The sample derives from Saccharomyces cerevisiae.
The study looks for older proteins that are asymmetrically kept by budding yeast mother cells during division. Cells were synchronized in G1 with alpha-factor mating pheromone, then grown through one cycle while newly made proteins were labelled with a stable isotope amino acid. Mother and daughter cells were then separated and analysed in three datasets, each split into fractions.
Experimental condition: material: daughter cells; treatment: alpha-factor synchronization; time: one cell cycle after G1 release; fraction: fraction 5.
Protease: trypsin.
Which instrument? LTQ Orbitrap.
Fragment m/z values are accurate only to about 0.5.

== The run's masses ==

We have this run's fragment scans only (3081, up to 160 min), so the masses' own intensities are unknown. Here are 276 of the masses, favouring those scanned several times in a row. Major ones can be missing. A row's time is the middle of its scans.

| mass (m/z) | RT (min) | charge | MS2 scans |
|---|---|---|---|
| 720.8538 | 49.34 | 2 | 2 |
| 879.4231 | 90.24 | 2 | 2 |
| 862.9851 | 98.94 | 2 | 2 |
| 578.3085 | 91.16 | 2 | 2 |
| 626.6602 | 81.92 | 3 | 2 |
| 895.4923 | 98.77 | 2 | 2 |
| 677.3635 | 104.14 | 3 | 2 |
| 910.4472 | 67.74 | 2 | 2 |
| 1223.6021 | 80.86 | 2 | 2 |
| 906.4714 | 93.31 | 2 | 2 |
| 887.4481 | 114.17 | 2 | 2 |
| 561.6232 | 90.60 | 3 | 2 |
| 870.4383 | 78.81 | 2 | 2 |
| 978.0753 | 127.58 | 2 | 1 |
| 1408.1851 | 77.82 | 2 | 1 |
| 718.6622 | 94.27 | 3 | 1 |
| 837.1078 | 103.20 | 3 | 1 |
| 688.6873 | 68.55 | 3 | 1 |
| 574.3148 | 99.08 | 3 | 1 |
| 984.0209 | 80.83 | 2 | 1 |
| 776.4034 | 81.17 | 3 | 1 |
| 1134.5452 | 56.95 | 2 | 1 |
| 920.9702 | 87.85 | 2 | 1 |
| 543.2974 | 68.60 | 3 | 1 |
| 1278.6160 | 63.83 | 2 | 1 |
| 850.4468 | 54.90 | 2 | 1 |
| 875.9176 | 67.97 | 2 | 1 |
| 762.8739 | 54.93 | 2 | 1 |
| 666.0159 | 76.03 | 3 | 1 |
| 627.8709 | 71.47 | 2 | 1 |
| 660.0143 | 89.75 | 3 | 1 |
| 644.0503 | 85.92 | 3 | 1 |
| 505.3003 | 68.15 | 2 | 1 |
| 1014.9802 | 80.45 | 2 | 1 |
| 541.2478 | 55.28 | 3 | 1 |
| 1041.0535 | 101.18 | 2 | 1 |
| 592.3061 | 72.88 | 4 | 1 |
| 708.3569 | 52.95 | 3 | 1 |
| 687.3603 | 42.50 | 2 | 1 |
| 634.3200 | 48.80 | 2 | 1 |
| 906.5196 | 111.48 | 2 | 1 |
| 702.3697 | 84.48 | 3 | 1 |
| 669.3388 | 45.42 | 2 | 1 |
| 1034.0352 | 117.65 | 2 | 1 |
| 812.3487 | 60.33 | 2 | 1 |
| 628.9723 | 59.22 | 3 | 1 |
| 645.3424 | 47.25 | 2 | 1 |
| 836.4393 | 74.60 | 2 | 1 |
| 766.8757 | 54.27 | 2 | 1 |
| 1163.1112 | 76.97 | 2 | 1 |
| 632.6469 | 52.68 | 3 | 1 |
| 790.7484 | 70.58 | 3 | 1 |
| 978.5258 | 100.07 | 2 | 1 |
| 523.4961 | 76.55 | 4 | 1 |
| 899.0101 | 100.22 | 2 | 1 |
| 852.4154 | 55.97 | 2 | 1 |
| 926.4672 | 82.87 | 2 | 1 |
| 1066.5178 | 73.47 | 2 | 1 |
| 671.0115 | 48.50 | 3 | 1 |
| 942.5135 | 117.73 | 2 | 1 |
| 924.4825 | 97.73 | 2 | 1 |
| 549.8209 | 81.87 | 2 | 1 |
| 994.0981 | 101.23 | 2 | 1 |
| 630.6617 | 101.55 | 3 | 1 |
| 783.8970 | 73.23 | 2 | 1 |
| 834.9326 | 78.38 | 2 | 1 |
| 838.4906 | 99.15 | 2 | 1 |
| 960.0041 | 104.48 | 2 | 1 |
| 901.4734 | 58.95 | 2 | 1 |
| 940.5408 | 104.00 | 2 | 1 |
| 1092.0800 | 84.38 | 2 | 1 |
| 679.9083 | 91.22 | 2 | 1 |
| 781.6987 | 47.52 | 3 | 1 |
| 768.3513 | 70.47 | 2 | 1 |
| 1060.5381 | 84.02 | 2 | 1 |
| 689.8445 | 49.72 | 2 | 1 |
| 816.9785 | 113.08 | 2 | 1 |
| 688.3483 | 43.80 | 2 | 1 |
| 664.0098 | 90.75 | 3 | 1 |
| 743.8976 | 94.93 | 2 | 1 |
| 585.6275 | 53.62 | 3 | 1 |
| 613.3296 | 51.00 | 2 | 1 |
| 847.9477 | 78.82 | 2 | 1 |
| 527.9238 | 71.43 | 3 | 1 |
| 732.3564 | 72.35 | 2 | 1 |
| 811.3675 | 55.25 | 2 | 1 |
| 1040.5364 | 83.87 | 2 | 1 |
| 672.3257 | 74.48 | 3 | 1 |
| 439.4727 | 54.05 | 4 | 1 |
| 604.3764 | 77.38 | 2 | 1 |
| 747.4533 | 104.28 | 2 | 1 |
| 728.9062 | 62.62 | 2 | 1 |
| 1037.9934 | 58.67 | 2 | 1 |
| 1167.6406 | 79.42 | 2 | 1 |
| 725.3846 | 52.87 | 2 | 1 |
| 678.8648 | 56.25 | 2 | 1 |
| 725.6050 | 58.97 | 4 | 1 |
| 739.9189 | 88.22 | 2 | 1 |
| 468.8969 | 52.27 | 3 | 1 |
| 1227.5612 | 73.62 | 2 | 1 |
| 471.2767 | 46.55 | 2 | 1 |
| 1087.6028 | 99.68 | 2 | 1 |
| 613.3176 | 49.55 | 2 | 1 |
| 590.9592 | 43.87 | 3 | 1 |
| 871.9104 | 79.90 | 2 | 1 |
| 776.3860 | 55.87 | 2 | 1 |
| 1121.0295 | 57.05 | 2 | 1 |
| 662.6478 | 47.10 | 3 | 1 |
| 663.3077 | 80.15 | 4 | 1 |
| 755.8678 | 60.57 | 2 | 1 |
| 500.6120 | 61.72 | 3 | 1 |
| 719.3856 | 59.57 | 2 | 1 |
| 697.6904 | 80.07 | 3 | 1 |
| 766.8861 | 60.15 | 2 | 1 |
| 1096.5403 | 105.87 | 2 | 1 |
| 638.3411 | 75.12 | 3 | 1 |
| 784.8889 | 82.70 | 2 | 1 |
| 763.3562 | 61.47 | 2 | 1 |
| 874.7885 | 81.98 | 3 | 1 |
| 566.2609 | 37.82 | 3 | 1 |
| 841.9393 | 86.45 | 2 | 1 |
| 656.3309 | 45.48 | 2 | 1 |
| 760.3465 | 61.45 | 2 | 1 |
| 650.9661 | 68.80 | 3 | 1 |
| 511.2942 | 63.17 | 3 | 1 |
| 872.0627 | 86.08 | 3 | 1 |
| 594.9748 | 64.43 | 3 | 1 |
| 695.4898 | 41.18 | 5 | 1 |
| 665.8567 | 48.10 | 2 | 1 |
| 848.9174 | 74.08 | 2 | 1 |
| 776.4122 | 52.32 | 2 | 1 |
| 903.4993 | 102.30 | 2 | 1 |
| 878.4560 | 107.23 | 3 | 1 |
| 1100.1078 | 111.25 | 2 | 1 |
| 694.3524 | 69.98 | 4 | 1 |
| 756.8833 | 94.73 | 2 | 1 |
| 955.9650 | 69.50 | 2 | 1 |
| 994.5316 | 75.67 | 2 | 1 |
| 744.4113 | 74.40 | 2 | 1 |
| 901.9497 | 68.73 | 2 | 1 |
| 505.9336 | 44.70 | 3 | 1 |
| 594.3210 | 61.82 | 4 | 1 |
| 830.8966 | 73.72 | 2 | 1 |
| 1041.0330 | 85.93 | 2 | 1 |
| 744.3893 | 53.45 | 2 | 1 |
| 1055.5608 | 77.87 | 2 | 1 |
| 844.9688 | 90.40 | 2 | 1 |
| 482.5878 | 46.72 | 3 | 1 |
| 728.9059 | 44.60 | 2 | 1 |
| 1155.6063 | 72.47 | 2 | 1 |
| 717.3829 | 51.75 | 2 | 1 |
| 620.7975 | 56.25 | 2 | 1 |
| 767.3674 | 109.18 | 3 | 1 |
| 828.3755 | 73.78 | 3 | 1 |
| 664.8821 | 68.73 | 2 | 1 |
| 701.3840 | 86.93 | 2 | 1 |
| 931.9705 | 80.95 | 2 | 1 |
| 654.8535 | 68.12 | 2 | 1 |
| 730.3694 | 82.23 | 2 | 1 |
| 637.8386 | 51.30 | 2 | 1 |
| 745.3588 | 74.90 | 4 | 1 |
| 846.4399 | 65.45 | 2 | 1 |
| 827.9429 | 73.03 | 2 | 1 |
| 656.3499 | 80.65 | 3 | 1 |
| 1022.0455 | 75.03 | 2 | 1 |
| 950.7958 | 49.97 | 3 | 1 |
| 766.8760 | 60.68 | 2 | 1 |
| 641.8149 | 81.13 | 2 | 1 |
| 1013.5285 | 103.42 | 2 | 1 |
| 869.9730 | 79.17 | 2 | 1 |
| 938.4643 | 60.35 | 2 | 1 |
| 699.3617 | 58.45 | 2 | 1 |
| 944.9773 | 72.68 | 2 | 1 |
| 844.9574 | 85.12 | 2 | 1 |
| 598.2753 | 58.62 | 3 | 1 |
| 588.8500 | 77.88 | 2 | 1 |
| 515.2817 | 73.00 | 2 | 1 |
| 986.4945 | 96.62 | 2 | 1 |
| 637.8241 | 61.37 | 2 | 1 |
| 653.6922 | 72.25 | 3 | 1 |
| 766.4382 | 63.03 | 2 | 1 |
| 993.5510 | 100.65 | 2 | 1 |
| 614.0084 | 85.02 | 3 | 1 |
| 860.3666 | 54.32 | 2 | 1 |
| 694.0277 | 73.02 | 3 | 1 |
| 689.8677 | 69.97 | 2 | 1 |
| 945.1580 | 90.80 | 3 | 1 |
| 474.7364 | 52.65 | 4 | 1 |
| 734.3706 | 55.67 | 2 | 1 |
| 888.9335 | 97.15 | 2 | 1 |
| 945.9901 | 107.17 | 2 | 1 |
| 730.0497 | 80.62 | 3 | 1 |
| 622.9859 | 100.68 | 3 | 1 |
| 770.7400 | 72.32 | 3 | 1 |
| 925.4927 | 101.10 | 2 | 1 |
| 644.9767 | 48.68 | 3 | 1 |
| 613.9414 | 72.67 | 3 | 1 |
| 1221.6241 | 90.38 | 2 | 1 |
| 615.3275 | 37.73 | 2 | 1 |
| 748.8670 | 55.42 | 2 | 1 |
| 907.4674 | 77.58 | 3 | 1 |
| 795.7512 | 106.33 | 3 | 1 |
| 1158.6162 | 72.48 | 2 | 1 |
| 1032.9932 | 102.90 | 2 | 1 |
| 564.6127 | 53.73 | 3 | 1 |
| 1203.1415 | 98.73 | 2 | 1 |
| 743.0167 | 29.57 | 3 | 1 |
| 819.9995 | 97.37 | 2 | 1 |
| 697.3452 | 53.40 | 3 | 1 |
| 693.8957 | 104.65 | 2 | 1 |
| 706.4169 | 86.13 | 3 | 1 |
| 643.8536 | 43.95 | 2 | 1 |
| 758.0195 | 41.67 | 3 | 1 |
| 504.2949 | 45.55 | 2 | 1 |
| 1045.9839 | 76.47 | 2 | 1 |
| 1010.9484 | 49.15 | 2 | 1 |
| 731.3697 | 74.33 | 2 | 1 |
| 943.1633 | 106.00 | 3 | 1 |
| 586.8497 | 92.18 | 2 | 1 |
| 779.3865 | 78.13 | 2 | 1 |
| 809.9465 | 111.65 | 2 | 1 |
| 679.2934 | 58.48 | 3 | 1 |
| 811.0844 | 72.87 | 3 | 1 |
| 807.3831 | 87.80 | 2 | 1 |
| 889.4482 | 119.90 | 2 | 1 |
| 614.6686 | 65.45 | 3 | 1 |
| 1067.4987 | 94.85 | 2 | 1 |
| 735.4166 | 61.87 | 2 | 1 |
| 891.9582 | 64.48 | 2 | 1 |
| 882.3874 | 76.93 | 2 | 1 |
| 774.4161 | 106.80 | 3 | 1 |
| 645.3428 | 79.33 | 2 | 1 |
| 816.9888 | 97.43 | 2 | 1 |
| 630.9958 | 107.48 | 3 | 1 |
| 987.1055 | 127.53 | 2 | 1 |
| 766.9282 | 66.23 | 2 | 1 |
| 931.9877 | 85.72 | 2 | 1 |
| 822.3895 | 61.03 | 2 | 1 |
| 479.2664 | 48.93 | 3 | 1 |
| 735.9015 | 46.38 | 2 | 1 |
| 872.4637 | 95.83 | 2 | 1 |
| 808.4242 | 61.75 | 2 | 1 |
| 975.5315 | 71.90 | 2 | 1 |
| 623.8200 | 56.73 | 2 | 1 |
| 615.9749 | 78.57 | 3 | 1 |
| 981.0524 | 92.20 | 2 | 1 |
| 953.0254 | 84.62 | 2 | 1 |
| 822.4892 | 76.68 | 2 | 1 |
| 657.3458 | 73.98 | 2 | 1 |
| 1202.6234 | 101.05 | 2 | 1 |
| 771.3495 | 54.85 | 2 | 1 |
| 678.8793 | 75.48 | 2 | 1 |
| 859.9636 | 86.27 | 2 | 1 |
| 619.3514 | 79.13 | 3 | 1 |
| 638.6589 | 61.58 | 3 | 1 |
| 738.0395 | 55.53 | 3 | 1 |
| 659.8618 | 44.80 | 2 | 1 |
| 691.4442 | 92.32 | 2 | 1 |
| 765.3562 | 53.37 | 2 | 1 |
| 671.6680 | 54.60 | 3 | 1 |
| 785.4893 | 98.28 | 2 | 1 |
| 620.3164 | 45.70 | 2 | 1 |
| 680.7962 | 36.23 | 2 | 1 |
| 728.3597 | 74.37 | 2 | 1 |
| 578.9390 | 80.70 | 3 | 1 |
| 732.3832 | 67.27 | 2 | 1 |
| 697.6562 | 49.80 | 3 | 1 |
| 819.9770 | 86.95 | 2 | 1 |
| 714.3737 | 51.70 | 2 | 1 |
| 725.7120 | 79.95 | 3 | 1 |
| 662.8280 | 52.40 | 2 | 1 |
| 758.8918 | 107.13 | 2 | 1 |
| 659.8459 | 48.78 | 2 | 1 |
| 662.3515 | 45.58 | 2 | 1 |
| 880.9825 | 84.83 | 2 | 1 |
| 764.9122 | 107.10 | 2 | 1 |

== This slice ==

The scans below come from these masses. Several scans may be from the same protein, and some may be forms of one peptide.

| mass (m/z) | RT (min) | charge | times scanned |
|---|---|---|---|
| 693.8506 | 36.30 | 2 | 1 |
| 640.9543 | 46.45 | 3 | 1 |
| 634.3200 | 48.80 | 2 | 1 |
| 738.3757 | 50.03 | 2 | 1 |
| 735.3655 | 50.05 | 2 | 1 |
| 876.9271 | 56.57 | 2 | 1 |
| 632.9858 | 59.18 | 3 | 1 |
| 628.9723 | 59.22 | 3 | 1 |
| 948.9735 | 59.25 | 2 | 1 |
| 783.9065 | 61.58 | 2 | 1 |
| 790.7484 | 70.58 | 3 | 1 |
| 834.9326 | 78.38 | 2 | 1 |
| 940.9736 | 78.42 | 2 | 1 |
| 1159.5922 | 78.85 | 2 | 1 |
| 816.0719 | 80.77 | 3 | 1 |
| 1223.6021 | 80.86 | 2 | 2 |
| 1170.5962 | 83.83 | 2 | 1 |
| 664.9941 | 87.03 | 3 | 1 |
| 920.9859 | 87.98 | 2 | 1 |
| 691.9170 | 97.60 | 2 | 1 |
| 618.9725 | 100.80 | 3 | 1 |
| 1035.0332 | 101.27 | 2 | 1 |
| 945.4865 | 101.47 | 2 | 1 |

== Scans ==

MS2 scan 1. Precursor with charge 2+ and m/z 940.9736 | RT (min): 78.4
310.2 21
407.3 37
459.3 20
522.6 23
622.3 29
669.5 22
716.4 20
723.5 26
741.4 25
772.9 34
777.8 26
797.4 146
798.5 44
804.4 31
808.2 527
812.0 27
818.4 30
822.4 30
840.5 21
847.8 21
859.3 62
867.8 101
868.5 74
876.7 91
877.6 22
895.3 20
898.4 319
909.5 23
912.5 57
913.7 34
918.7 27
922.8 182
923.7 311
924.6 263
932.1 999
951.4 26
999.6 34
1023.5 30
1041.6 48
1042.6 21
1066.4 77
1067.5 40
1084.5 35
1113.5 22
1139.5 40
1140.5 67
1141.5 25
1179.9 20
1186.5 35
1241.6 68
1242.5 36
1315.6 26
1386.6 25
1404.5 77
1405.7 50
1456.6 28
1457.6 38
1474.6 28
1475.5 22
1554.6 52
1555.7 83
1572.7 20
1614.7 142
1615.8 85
Best candidate: EHPIYTVEDKFDFIK
Estimated probability: 99%
Annotated peaks: y3 = 407.3, b4-H2O = 459.3, b5-H2O = 622.3, y5 = 669.5, b6-H2O = 723.5, b6 = 741.4, y6 = 797.4, y6 M+1 = 798.5, y13^2 = 808.2, b7-H2O = 822.4, b7 = 840.5, b14^2 or y14-H2O^2 = 867.8, y14^2 = 876.7, y7-NH3 = 895.3, y7 = 912.5, y7 M+1 = 913.7, parent-H2O^2 = 932.1, b8-H2O = 951.4, y8-H2O = 1023.5, y8 = 1041.6, y8 M+1 = 1042.6, b9-H2O = 1066.4, b9-H2O M+1 = 1067.5, b9 = 1084.5, y9 = 1140.5, y9 M+1 = 1141.5, y10 = 1241.6, y10 M+1 = 1242.5, y11-H2O = 1386.6, y11 = 1404.5, y11 M+1 = 1405.7, b12-H2O = 1456.6, b12-NH3 = 1457.6, b12 = 1474.6, b12 M+1 = 1475.5, y13 = 1614.7, y13 M+1 = 1615.8

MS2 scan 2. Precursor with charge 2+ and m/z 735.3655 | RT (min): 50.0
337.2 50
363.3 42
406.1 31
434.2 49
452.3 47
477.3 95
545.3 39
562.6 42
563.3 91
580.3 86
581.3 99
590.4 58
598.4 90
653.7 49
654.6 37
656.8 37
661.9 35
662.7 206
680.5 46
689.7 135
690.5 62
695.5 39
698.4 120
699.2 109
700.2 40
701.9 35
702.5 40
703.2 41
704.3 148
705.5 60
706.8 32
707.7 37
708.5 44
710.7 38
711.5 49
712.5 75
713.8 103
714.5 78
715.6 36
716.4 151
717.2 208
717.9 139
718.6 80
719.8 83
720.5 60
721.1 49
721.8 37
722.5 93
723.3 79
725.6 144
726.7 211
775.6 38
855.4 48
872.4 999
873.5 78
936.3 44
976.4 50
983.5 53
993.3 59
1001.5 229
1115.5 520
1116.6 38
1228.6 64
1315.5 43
Best candidate: GPSINEPANLNSEK
Estimated probability: 99%
Annotated peaks: b4-H2O = 337.2, y3 = 363.3, b5-NH3 = 452.3, y4 = 477.3, b6-H2O = 580.3, b6-NH3 = 581.3, y5 = 590.4, b6 = 598.4, b7 = 695.5, y6 = 704.3, y6 M+1 = 705.5, y13^2 = 706.8, parent-H2O^2 = 726.7, y7 = 775.6, y8-NH3 = 855.4, y8 = 872.4, y8 M+1 = 873.5, b10-NH3 = 976.4, y9-H2O = 983.5, y9 = 1001.5, y10 = 1115.5, y10 M+1 = 1116.6, y11 = 1228.6

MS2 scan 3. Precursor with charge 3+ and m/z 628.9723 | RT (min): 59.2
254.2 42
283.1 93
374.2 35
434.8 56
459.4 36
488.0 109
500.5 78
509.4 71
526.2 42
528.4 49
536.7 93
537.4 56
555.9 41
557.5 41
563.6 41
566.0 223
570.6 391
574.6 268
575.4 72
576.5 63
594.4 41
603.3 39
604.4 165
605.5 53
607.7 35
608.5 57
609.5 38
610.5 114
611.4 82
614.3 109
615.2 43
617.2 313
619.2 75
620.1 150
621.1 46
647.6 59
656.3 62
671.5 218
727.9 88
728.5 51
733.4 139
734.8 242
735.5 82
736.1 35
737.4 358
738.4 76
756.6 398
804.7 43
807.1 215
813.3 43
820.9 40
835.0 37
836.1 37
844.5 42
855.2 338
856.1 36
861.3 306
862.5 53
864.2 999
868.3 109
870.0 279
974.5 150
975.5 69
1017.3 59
Best candidate: SANTGLTDKEMYDQALK
Estimated probability: 99%
Annotated peaks: b4 = 374.2, y4 = 459.4, b10^2 = 509.4, b11-H2O^2 = 566.0, b11^2 or y5 = 574.6, b12^2 = 656.3, y11^2 = 671.5, y12^2 = 727.9, y6 = 737.4, y6 M+1 = 738.4, y13^2 = 756.6, y14^2 = 807.1, y15^2 = 864.2, y7 = 868.3, b16^2 = 870.0

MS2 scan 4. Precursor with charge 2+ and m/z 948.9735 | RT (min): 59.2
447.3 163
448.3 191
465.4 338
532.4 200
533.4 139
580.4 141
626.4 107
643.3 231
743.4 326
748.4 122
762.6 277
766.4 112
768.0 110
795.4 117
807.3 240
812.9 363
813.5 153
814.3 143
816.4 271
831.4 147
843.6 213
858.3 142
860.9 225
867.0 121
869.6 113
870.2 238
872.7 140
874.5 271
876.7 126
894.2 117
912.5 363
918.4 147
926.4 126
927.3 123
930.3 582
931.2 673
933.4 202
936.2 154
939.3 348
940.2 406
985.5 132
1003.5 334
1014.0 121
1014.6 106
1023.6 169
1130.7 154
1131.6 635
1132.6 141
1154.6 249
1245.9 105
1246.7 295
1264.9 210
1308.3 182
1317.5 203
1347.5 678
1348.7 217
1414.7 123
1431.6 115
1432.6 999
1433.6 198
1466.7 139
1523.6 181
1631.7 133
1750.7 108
Relative to scan 3, the neutral mass is about 12.04 Da heavier. Moved by the same mass, divided by the ion's charge: scan 3's y13^2 to 762.6, y14^2 to 812.9, y15^2 to 870.2.
Best candidate: SANTGLTDK[+6.0201]EMYDQALK[+6.0201]
Estimated probability: 99%
Annotated peaks: y4-H2O = 447.3, y4-NH3 = 448.3, y4 = 465.4, y5 = 580.4, y6 = 743.4, y13^2 = 762.6, y14^2 = 812.9, b15^2 = 816.4, y15^2 = 870.2, y7 = 874.5, parent-H2O^2 = 940.2, y8 = 1003.5, b10 = 1023.6, b11 = 1154.6, b12 = 1317.5, b13-H2O = 1414.7, b13 = 1432.6, b13 M+1 = 1433.6, y12 = 1466.7, b15 = 1631.7

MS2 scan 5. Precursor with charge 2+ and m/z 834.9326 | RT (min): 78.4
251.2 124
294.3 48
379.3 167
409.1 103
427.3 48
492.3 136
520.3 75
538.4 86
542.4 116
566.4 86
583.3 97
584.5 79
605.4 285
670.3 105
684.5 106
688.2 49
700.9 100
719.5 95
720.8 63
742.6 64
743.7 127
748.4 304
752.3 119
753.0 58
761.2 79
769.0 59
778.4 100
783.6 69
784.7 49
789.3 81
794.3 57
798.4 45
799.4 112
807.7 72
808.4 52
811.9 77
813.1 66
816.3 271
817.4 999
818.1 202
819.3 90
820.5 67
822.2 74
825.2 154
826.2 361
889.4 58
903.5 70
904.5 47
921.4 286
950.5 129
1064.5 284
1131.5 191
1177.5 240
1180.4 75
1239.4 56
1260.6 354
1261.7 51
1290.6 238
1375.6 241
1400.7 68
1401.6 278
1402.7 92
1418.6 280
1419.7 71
Best candidate: LHQLLNDSPLEDKF
Estimated probability: 99%
Annotated peaks: b2 = 251.2, y2 = 294.3, b3 = 379.3, y3 = 409.1, b4 = 492.3, y4-H2O = 520.3, b10^2 = 566.4, b5 = 605.4, y12-H2O^2 = 700.9, b6 = 719.5, y6 = 748.4, b13^2 = 752.3, y13^2 = 778.4, b7-H2O = 816.3, b7-NH3 or y7-H2O = 817.4, parent-H2O^2 = 826.2, b8-H2O = 903.5, b8 = 921.4, y8 = 950.5, y9 = 1064.5, b10 = 1131.5, y10 = 1177.5, b11 = 1260.6, b11 M+1 = 1261.7, y11 = 1290.6, b12 = 1375.6, y12-H2O = 1400.7, y12-NH3 = 1401.6, y12-NH3 M+1 = 1402.7, y12 = 1418.6, y12 M+1 = 1419.7

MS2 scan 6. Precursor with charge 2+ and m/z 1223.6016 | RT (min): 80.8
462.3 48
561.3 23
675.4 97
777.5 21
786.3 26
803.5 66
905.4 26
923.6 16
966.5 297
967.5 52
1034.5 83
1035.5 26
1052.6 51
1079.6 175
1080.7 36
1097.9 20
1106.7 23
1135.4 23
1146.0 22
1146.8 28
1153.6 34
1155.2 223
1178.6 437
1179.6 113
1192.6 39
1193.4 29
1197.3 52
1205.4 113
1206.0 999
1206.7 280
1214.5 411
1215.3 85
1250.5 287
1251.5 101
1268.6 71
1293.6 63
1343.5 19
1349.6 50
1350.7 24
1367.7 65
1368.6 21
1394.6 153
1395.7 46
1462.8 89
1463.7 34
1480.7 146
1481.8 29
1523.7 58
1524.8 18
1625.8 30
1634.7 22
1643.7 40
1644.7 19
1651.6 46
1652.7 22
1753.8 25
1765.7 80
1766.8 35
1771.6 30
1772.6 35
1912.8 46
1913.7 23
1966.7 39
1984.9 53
Best candidate: HPVVTFNQETDVIYQNVSAER
Estimated probability: 99%
Annotated peaks: y4 = 462.3, y5 = 561.3, y6 = 675.4, b7-H2O = 777.5, y7-NH3 = 786.3, y7 = 803.5, b8-H2O = 905.4, b8 = 923.6, y8 = 966.5, y8 M+1 = 967.5, b9-H2O = 1034.5, b9 = 1052.6, y9 = 1079.6, y9 M+1 = 1080.7, y19^2 = 1106.7, b10-H2O = 1135.4, y20-H2O^2 = 1146.0, b10 = 1153.6, y20^2 = 1155.2, y10 = 1178.6, y10 M+1 = 1179.6, parent-H2O^2 = 1214.5, b11-H2O = 1250.5, b11-H2O M+1 = 1251.5, b11 = 1268.6, y11 = 1293.6, b12-H2O = 1349.6, b12 = 1367.7, b12 M+1 = 1368.6, y12 = 1394.6, y12 M+1 = 1395.7, b13-H2O = 1462.8, b13 = 1480.7, b13 M+1 = 1481.8, y13 = 1523.7, y13 M+1 = 1524.8, b14-H2O = 1625.8, y14-NH3 = 1634.7, b14 = 1643.7, b14 M+1 = 1644.7, b15-H2O = 1753.8, y15 = 1765.7, y15 M+1 = 1766.8, y16 = 1912.8, y16 M+1 = 1913.7, b17 = 1984.9

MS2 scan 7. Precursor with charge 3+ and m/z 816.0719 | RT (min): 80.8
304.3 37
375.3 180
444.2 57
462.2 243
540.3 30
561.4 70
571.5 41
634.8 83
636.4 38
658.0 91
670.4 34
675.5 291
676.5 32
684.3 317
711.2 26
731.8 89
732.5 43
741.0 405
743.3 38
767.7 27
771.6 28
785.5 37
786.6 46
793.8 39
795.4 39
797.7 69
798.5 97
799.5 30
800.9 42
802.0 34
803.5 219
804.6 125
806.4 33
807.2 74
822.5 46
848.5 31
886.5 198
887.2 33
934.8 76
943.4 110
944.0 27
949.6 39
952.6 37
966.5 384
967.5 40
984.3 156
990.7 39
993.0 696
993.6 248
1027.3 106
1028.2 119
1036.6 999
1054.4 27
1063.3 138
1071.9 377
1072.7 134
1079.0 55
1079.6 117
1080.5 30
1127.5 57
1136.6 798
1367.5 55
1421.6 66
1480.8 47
The same neutral mass as scan 6, at another charge and at about the same time. Recurring here: that scan's b13, y4, y5, y6, y7, y8 and y9.
Best candidate: HPVVTFNQETDVIYQNVSAER
Estimated probability: 99%
Annotated peaks: y2 = 304.3, y3 = 375.3, y4 = 462.2, y9^2 = 540.3, y5 = 561.4, b11^2 = 634.8, y6 = 675.5, y6 M+1 = 676.5, b12^2 = 684.3, b13-H2O^2 = 731.8, b13^2 = 741.0, y7-H2O = 785.5, b7 = 795.4, y7 = 803.5, y7 M+1 = 804.6, b14^2 = 822.5, b15^2 = 886.5, b16^2 = 943.4, y8 = 966.5, y8 M+1 = 967.5, b17-H2O^2 = 984.3, b17^2 = 993.0, b18^2 = 1036.6, b19-H2O^2 = 1063.3, b19^2 = 1071.9, y9 = 1079.6, y9 M+1 = 1080.5, b20^2 = 1136.6, b13 = 1480.8

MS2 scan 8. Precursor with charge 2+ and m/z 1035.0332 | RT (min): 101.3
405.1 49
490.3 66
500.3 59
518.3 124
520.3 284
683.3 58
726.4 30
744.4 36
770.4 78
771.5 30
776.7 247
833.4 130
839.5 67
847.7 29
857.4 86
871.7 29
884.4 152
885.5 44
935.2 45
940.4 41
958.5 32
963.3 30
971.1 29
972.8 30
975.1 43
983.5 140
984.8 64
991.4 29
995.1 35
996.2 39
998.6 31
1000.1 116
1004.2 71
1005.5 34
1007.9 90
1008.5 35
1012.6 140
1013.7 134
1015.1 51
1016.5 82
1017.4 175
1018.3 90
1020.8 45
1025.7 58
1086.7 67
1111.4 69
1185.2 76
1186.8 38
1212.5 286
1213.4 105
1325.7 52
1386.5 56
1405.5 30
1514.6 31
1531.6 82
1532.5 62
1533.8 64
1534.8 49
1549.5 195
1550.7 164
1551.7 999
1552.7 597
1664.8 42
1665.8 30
Best candidate: LSGFLPEITQVNSYPFEK
Estimated probability: 99%
Annotated peaks: a5 = 490.3, b5-H2O = 500.3, b5 = 518.3, y4 = 520.3, y5 = 683.3, b7-H2O = 726.4, b7 = 744.4, y6 = 770.4, y6 M+1 = 771.5, y13^2 = 776.7, y14^2 = 833.4, b8-H2O = 839.5, b8 = 857.4, y7 = 884.4, y7 M+1 = 885.5, y16^2 = 935.2, b9-H2O = 940.4, b9 = 958.5, y8 = 983.5, b10 = 1086.7, y9 = 1111.4, y10 = 1212.5, y10 M+1 = 1213.4, y11 = 1325.7, b13 = 1386.5, b14-H2O = 1531.6, b14-H2O M+1 = 1532.5, y13-H2O = 1533.8, b14 = 1549.5, b14 M+1 = 1550.7, y13 = 1551.7, y13 M+1 = 1552.7, y14 = 1664.8, y14 M+1 = 1665.8

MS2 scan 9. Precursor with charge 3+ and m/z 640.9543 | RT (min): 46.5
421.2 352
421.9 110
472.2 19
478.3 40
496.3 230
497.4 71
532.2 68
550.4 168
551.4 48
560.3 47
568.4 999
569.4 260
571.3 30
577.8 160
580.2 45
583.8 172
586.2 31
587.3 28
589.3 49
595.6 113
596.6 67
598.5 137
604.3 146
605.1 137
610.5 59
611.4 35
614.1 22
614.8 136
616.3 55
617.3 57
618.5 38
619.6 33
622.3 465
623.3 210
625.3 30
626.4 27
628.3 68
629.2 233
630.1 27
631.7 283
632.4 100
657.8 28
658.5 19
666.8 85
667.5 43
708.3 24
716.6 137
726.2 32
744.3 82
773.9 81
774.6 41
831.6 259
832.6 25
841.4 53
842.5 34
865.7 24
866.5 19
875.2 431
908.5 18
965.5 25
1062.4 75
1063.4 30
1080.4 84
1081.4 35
Best candidate: GDSDDVHPQEPPSFTHR
Estimated probability: 99%
Annotated peaks: y7^2 = 421.2, y4 = 560.3, y15^3 = 583.8, y10^2 = 598.5, y16^3 = 622.3, y11^2 = 666.8, b7-H2O = 708.3, y12^2 = 716.6, b7 = 726.2, y6 = 744.3, y13^2 = 773.9, y14^2 = 831.6, y7 = 841.4, y7 M+1 = 842.5, y15^2 = 875.2, b10 = 1080.4, b10 M+1 = 1081.4

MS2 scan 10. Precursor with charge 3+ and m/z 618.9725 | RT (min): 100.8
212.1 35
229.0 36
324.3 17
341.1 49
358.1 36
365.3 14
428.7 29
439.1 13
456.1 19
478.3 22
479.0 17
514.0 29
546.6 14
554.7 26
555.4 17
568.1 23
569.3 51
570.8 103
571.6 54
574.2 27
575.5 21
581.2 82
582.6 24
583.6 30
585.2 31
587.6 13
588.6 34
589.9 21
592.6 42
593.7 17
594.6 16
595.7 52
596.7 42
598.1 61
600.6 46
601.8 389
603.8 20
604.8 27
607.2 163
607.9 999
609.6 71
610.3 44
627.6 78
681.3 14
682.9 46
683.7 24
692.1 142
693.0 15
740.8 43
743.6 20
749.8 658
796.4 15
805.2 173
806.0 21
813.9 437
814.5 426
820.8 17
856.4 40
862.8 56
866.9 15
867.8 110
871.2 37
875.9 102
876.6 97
Best candidate: NNEDELNAVIQHLMSK
Estimated probability: 99%
Annotated peaks: b2-NH3 = 212.1, b2 = 229.0, b3-NH3 = 341.1, b3 = 358.1, y9^2 = 514.0, y10^2 = 570.8, y15^3 = 581.2, b5-NH3 = 585.2, y11^2 = 627.6, y12^2 = 692.1, y13^2 = 749.8, y14-H2O^2 = 805.2, y14^2 = 813.9, y7 = 856.4

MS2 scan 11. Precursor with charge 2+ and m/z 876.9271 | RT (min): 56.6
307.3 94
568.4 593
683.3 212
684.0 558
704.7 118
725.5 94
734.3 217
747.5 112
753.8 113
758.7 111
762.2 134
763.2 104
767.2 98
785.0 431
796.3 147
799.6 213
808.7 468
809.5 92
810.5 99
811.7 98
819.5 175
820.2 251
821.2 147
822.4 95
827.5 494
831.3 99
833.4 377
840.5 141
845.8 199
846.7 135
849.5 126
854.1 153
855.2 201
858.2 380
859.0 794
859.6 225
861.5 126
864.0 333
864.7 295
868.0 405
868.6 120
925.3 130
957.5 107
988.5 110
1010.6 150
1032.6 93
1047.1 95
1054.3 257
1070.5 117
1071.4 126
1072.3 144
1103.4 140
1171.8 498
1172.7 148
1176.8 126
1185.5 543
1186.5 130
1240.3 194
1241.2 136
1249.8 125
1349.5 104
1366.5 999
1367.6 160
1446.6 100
Best candidate: IATTPSKEEIDNFC[+57.0215]K
Estimated probability: 99%
Annotated peaks: y4 = 568.4, y5 = 683.3, y11^2 = 684.0, y12^2 = 734.3, y13^2 = 785.0, y6 = 796.3, y14^2 = 820.2, parent-H2O^2 = 868.0, y7 = 925.3, b9 = 957.5, y8 = 1054.3, b10 = 1070.5, b11 = 1185.5, b11 M+1 = 1186.5, y11-NH3 = 1349.5, y11 = 1366.5, y11 M+1 = 1367.6, b13 = 1446.6

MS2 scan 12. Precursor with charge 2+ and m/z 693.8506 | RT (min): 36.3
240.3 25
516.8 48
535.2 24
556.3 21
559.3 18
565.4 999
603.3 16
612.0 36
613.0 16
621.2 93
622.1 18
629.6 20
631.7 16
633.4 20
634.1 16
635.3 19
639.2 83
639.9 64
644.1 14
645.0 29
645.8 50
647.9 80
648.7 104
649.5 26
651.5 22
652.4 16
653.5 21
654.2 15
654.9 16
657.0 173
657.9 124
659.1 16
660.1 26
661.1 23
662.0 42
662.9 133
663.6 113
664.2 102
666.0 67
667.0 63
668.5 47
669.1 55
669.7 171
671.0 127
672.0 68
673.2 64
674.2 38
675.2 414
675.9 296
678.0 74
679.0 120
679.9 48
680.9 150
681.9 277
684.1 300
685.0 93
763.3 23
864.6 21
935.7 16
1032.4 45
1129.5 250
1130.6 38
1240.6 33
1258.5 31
Best candidate: KEPPATVEEC[+57.0215]VK
Estimated probability: 99%
Annotated peaks: b2-H2O = 240.3, y9^2 = 516.8, y4 = 535.2, y10^2 = 565.4, y5 = 664.2, y6 = 763.3, y7 = 864.6, y9 = 1032.4, y10 = 1129.5, y10 M+1 = 1130.6, y11 = 1258.5

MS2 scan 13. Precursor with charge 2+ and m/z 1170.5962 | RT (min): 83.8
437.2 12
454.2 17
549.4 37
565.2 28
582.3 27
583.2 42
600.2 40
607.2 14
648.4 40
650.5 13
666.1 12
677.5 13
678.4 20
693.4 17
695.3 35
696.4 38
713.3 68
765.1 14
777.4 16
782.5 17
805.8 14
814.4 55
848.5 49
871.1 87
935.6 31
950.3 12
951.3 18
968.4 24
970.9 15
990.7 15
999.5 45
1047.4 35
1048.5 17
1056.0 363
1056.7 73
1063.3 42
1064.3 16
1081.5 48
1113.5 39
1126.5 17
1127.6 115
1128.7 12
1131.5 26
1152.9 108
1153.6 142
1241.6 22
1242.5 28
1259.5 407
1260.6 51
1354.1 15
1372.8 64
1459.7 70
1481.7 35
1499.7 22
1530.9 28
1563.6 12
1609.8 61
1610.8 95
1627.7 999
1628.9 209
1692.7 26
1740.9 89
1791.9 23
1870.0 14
Best candidate: NDLGAEIPASLPNSLAEVC[+57.0215]NKK
Estimated probability: 99%
Annotated peaks: b5-NH3 = 454.2, y4 = 549.4, b6-H2O = 582.3, b6-NH3 = 583.2, b6 = 600.2, y5 = 648.4, b7-H2O = 695.3, b7-NH3 = 696.4, b7 = 713.3, y6 = 777.4, y15^2 = 814.4, y7 = 848.5, y16^2 = 871.1, y17^2 = 935.6, b10 = 968.4, y19^2 = 999.5, y20^2 = 1056.0, b11-H2O = 1063.3, b11 = 1081.5, y21^2 = 1113.5, y11-H2O = 1241.6, y11-NH3 = 1242.5, y11 = 1259.5, y11 M+1 = 1260.6, y12 = 1372.8, y13 = 1459.7, y14 = 1530.9, y15-H2O = 1609.8, y15-NH3 = 1610.8, y15 = 1627.7, y15 M+1 = 1628.9, b17 = 1692.7, y16 = 1740.9, b18 = 1791.9

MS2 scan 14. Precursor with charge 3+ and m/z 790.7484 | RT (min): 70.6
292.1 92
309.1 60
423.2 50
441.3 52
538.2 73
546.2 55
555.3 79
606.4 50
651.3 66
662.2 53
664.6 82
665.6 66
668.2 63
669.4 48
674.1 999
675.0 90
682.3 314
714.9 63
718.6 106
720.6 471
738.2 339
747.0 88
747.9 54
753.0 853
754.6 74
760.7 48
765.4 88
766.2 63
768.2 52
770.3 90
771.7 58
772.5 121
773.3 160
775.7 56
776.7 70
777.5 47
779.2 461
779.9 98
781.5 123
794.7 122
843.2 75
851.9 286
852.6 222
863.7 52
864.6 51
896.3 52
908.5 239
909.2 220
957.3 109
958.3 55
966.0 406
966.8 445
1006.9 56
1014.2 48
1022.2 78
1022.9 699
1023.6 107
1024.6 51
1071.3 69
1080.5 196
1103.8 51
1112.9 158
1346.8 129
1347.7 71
Best candidate: NPDLDIDLKPSTQIRPYQEK
Estimated probability: 99%
Annotated peaks: b3-H2O = 309.1, b4-NH3 = 423.2, b5-NH3 = 538.2, b5 = 555.3, b6-NH3 = 651.3, b6 = 668.2, y11^2 = 674.1, y17^3 = 682.3, y18^3 = 720.6, y12^2 = 738.2, y19^3 = 753.0, b7-H2O = 765.4, y13^2 = 794.7, y14^2 = 851.9, b8 = 896.3, y15^2 = 908.5, y16-H2O^2 or y16-NH3^2 = 957.3, y16^2 = 966.0, y17^2 = 1022.9, y18^2 = 1080.5, b19^2 = 1112.9, y11 = 1346.8, y11 M+1 = 1347.7

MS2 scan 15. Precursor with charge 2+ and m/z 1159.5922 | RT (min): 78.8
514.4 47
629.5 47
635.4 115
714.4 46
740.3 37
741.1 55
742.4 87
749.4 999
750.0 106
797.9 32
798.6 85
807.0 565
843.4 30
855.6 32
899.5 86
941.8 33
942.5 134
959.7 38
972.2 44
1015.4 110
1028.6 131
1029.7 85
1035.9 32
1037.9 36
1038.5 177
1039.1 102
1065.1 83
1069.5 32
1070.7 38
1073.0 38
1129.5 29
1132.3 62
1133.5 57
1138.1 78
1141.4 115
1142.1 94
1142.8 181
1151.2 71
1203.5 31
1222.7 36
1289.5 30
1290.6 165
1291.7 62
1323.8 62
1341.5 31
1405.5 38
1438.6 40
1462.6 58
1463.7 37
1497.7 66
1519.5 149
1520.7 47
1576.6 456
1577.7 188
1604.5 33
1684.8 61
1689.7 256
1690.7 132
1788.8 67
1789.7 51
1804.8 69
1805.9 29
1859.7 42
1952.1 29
Best candidate: NK[+6.0201]PLAVIGGGDSAC[+57.0215]EEAEFLTK[+6.0201]
Estimated probability: 99%
Annotated peaks: y4 = 514.4, b6 = 629.5, y6 = 714.4, b7 = 742.4, y7 = 843.4, b11 = 1028.6, b11 M+1 = 1029.7, y10 = 1203.5, y11 = 1290.6, y11 M+1 = 1291.7, y12 = 1405.5, y13 = 1462.6, y13 M+1 = 1463.7, y14 = 1519.5, y14 M+1 = 1520.7, y15 = 1576.6, y15 M+1 = 1577.7, y16 = 1689.7, y16 M+1 = 1690.7, y17 = 1788.8, y17 M+1 = 1789.7, b18 = 1804.8, b18 M+1 = 1805.9, y18 = 1859.7

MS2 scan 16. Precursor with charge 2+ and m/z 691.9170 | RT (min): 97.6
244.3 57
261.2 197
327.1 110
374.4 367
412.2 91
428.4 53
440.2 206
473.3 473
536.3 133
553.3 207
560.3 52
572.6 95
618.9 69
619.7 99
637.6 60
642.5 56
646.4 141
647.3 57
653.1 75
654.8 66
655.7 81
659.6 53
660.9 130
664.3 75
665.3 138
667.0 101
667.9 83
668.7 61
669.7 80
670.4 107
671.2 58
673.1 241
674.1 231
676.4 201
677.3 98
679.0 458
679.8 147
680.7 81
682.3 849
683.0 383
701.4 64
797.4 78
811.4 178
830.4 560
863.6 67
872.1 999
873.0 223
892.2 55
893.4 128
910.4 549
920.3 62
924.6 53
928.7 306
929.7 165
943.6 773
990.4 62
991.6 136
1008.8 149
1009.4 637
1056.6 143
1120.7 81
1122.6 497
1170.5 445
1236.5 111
Best candidate: LVNIIEEVVINK
Estimated probability: 99%
Annotated peaks: y2-NH3 = 244.3, y2 = 261.2, b3 = 327.1, y3 = 374.4, a4 = 412.2, b4 = 440.2, y4 = 473.3, b5-NH3 = 536.3, b5 = 553.3, y5 = 572.6, b6-H2O = 664.3, b6-NH3 = 665.3, b6 = 682.3, y6 = 701.4, b7 = 811.4, y7 = 830.4, b8-NH3 = 893.4, b8 = 910.4, y8 = 943.6, b9-H2O = 991.6, b9 = 1009.4, y9 = 1056.6, b10 = 1122.6, y10 = 1170.5, b11 = 1236.5

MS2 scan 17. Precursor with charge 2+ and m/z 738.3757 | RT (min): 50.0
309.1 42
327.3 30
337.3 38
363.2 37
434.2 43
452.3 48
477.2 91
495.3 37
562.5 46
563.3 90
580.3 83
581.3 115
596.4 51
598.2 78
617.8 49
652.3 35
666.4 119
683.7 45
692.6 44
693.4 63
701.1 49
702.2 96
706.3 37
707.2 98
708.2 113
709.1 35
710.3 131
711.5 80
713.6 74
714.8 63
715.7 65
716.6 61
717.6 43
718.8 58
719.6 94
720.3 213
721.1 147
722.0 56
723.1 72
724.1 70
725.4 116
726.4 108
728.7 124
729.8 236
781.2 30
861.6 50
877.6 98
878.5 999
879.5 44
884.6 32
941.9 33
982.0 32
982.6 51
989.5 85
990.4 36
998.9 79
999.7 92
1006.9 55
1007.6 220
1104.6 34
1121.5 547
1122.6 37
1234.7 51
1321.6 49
Relative to scan 2, the neutral mass is about 6.02 Da heavier. The peaks in common include scan 2's b6. Moved by the same mass: scan 2's y5 to 596.4, y6 to 710.3, y8 to 878.5, y9 to 1007.6, y10 to 1121.5.
Best candidate: GPSINEPANLNSEK[+6.0201]
Estimated probability: 99%
Annotated peaks: a4 = 327.3, b4-H2O = 337.3, b5-NH3 = 452.3, b6-H2O = 580.3, b6-NH3 = 581.3, y5 = 596.4, b6 = 598.2, y11^2 = 617.8, y6-NH3 = 693.4, y6 = 710.3, y8 = 878.5, y8 M+1 = 879.5, y9-H2O = 989.5, y9 = 1007.6, y10 = 1121.5, y10 M+1 = 1122.6, y11 = 1234.7, y12 = 1321.6

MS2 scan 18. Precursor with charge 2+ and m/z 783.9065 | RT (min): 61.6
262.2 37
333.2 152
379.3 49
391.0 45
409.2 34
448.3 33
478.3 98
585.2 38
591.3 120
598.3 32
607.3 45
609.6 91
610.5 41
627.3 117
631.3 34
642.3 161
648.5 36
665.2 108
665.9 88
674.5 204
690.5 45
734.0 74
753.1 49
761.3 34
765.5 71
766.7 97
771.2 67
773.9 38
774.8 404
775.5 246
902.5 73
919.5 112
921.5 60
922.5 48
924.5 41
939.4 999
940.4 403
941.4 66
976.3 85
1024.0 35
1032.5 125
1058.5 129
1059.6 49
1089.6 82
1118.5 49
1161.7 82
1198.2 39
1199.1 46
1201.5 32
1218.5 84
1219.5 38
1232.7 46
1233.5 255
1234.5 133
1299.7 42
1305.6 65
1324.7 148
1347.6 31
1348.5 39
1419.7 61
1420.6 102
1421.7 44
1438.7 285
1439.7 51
Best candidate: KNYEIQTVLSEDK
Estimated probability: 99%
Annotated peaks: y2 = 262.2, y4 = 478.3, y5 = 591.3, b5-NH3 = 631.3, b5 = 648.5, y6 = 690.5, parent-H2O^2 = 774.8, y8-NH3 = 902.5, y8 = 919.5, y9 = 1032.5, b9 = 1089.6, y10 = 1161.7, b11 = 1305.6, y11 = 1324.7, b12 = 1420.6, y12 = 1438.7, y12 M+1 = 1439.7

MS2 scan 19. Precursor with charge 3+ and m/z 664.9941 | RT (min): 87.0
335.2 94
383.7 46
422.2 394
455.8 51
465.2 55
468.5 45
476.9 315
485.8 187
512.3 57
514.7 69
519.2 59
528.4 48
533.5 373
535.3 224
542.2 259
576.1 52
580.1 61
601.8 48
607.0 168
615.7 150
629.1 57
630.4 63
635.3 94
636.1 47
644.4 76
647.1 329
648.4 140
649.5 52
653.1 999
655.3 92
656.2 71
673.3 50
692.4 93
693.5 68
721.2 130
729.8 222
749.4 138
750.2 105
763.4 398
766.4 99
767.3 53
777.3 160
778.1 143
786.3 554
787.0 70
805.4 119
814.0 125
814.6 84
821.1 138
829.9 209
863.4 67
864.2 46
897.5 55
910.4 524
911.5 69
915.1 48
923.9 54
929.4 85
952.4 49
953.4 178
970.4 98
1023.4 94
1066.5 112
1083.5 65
Best candidate: QQFHNEGEIFDILSTSK
Estimated probability: 99%
Annotated peaks: y3 = 335.2, y4 = 422.2, y8^2 = 455.8, b8-H2O^2 = 476.9, b8^2 = 485.8, y9^2 = 512.3, y5 = 535.3, b9^2 = 542.2, b10-H2O^2 = 607.0, b10^2 = 615.7, y6-H2O = 630.4, y6 = 648.4, y6 M+1 = 649.5, b5 = 655.3, b11^2 = 673.3, b12^2 = 729.8, y7 = 763.4, b6-H2O = 766.4, b13-H2O^2 = 777.3, b13^2 = 786.3, b14-H2O^2 = 821.1, b14^2 = 829.9, y8 = 910.4, y8 M+1 = 911.5, b8-H2O = 952.4, b8-NH3 = 953.4, b8 = 970.4, y9 = 1023.4, b9 = 1083.5

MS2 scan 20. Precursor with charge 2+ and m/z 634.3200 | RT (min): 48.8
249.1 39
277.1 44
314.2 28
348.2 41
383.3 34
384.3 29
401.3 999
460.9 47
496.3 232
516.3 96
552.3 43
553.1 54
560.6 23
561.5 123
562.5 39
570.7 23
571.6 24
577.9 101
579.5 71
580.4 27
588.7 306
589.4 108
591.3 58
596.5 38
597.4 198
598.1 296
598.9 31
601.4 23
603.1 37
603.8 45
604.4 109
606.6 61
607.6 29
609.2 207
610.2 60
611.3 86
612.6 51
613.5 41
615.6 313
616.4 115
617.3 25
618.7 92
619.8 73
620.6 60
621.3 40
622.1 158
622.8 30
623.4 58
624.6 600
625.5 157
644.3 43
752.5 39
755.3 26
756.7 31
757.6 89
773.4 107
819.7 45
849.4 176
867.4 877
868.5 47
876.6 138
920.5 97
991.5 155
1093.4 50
Best candidate: IYAFEKDPER
Estimated probability: 99%
Annotated peaks: b2 = 277.1, b3 = 348.2, y3-H2O = 383.3, y3 = 401.3, y7^2 = 460.9, y8^2 = 496.3, y4 = 516.3, y9^2 = 577.9, y5 = 644.3, b6 = 752.5, y6 = 773.4, b7-H2O = 849.4, b7 = 867.4, b7 M+1 = 868.5, y7 = 920.5, y8 = 991.5

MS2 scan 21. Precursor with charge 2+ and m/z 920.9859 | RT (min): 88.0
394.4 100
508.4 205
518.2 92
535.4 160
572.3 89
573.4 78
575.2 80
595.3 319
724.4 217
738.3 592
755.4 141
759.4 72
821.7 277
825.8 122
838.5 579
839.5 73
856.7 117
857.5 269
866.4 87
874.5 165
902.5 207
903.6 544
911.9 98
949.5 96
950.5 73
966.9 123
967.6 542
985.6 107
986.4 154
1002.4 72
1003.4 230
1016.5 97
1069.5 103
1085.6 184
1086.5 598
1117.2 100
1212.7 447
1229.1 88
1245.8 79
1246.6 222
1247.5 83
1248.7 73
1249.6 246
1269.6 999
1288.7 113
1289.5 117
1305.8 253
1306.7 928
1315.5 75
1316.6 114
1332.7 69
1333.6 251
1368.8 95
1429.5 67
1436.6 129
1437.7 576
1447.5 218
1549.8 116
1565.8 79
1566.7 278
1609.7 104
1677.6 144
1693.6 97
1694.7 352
Best candidate: not identified

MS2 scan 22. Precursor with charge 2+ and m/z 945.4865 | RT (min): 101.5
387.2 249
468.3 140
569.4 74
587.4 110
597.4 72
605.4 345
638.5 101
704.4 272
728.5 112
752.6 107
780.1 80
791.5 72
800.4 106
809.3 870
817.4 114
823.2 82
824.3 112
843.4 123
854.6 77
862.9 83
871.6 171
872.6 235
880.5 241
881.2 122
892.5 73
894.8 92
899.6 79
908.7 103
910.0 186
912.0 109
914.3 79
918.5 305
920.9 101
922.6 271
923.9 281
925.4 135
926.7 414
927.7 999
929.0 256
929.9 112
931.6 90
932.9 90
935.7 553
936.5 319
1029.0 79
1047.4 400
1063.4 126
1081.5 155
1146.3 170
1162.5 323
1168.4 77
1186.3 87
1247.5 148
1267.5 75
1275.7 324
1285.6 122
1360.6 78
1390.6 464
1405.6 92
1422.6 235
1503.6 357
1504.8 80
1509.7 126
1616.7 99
Best candidate: C[+57.0215]LILDLDETLVHSSFK
Estimated probability: 99%
Annotated peaks: b3 = 387.2, y4 = 468.3, a5 or y5-H2O = 587.4, b5-H2O = 597.4, y5 = 605.4, y11^2 = 638.5, y6 = 704.4, b6 = 728.5, y13^2 = 752.6, y14^2 = 809.3, y7 = 817.4, b7 = 843.4, b15^2 = 872.6, y8 = 918.5, y9 = 1047.4, y10 = 1162.5, b10-H2O = 1168.4, b11-H2O = 1267.5, y11 = 1275.7, b11 = 1285.6, y12 = 1390.6, b12 = 1422.6, y13 = 1503.6, y13 M+1 = 1504.8, b13 = 1509.7, y14 = 1616.7

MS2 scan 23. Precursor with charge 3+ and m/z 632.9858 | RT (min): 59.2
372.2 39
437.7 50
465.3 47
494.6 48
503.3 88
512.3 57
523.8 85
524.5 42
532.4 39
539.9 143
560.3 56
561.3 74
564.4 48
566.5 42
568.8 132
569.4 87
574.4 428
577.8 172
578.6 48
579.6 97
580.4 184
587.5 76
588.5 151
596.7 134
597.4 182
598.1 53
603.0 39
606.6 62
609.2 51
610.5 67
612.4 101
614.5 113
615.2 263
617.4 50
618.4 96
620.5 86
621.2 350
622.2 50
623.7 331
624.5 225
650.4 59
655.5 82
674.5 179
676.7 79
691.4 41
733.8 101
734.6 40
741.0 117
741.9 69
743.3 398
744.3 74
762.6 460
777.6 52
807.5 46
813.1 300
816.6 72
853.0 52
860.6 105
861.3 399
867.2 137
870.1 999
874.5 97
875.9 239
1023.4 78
Same neutral mass as scan 4, at another charge and at about the same time. The peaks in common include scan 4's y4, y5, y6, y7, y13^2, y14^2 and y15^2.
Best candidate: SANTGLTDK[+6.0201]EMYDQALK[+6.0201]
Estimated probability: 99%
Annotated peaks: y4 = 465.3, b10^2 = 512.3, b11^2 = 577.8, y5 = 580.4, y12^2 = 733.8, y6 = 743.3, y6 M+1 = 744.3, y13^2 = 762.6, y14^2 = 813.1, y15^2 = 870.1, y7 = 874.5

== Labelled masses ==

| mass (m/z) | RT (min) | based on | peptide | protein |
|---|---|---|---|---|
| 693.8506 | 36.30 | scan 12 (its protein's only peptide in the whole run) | KEPPATVEEC[+57.0215]VK | PRE6 (rests on one peptide) |
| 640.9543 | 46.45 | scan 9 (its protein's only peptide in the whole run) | GDSDDVHPQEPPSFTHR | SIP1 (rests on one peptide) |
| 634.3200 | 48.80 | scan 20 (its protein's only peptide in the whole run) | IYAFEKDPER | RCM1 (rests on one peptide) |
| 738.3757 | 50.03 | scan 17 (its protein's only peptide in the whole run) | GPSINEPANLNSEK[+6.0201] | SFB2 (rests on one peptide) |
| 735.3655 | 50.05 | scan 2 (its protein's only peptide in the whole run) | GPSINEPANLNSEK | SFB2 (rests on one peptide) |
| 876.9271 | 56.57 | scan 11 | IATTPSKEEIDNFC[+57.0215]K | NUM1 |
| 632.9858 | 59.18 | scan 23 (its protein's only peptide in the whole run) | SANTGLTDK[+6.0201]EMYDQALK[+6.0201] | MSC3 (rests on one peptide) |
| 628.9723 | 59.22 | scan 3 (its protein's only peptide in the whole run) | SANTGLTDKEMYDQALK | MSC3 (rests on one peptide) |
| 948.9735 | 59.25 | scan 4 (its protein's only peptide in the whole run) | SANTGLTDK[+6.0201]EMYDQALK[+6.0201] | MSC3 (rests on one peptide) |
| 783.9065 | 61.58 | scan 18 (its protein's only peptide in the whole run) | KNYEIQTVLSEDK | YBR085C-A (rests on one peptide) |
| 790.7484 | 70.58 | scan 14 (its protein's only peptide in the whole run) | NPDLDIDLKPSTQIRPYQEK | SSL2 (rests on one peptide) |
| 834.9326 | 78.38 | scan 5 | LHQLLNDSPLEDKF | FBP26 |
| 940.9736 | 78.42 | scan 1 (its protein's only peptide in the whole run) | EHPIYTVEDKFDFIK | TRE1 (rests on one peptide) |
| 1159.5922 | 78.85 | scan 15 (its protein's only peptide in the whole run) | NK[+6.0201]PLAVIGGGDSAC[+57.0215]EEAEFLTK[+6.0201] | TRR2 (rests on one peptide) |
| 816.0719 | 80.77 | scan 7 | HPVVTFNQETDVIYQNVSAER | YMR099C |
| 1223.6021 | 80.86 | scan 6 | HPVVTFNQETDVIYQNVSAER | YMR099C |
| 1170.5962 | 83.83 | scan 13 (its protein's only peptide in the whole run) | NDLGAEIPASLPNSLAEVC[+57.0215]NKK | END3 (rests on one peptide) |
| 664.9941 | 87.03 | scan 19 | QQFHNEGEIFDILSTSK | RGD2 |
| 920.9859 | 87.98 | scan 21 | not assigned | - |
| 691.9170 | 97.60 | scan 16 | LVNIIEEVVINK | FBP26 |
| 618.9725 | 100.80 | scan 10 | NNEDELNAVIQHLMSK | MAK5 |
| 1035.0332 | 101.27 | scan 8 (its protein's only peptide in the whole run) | LSGFLPEITQVNSYPFEK | RIM13 (rests on one peptide) |
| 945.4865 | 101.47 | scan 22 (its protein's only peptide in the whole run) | C[+57.0215]LILDLDETLVHSSFK | PSR1 (or a close relative) (rests on one peptide) |

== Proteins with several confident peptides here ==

- Scans 5 and 16: 2 peptides of Fructose-2,6-bisphosphatase (FBP26, P32604). These scans cover residues 193-204 and 439-452 of its 452 residues.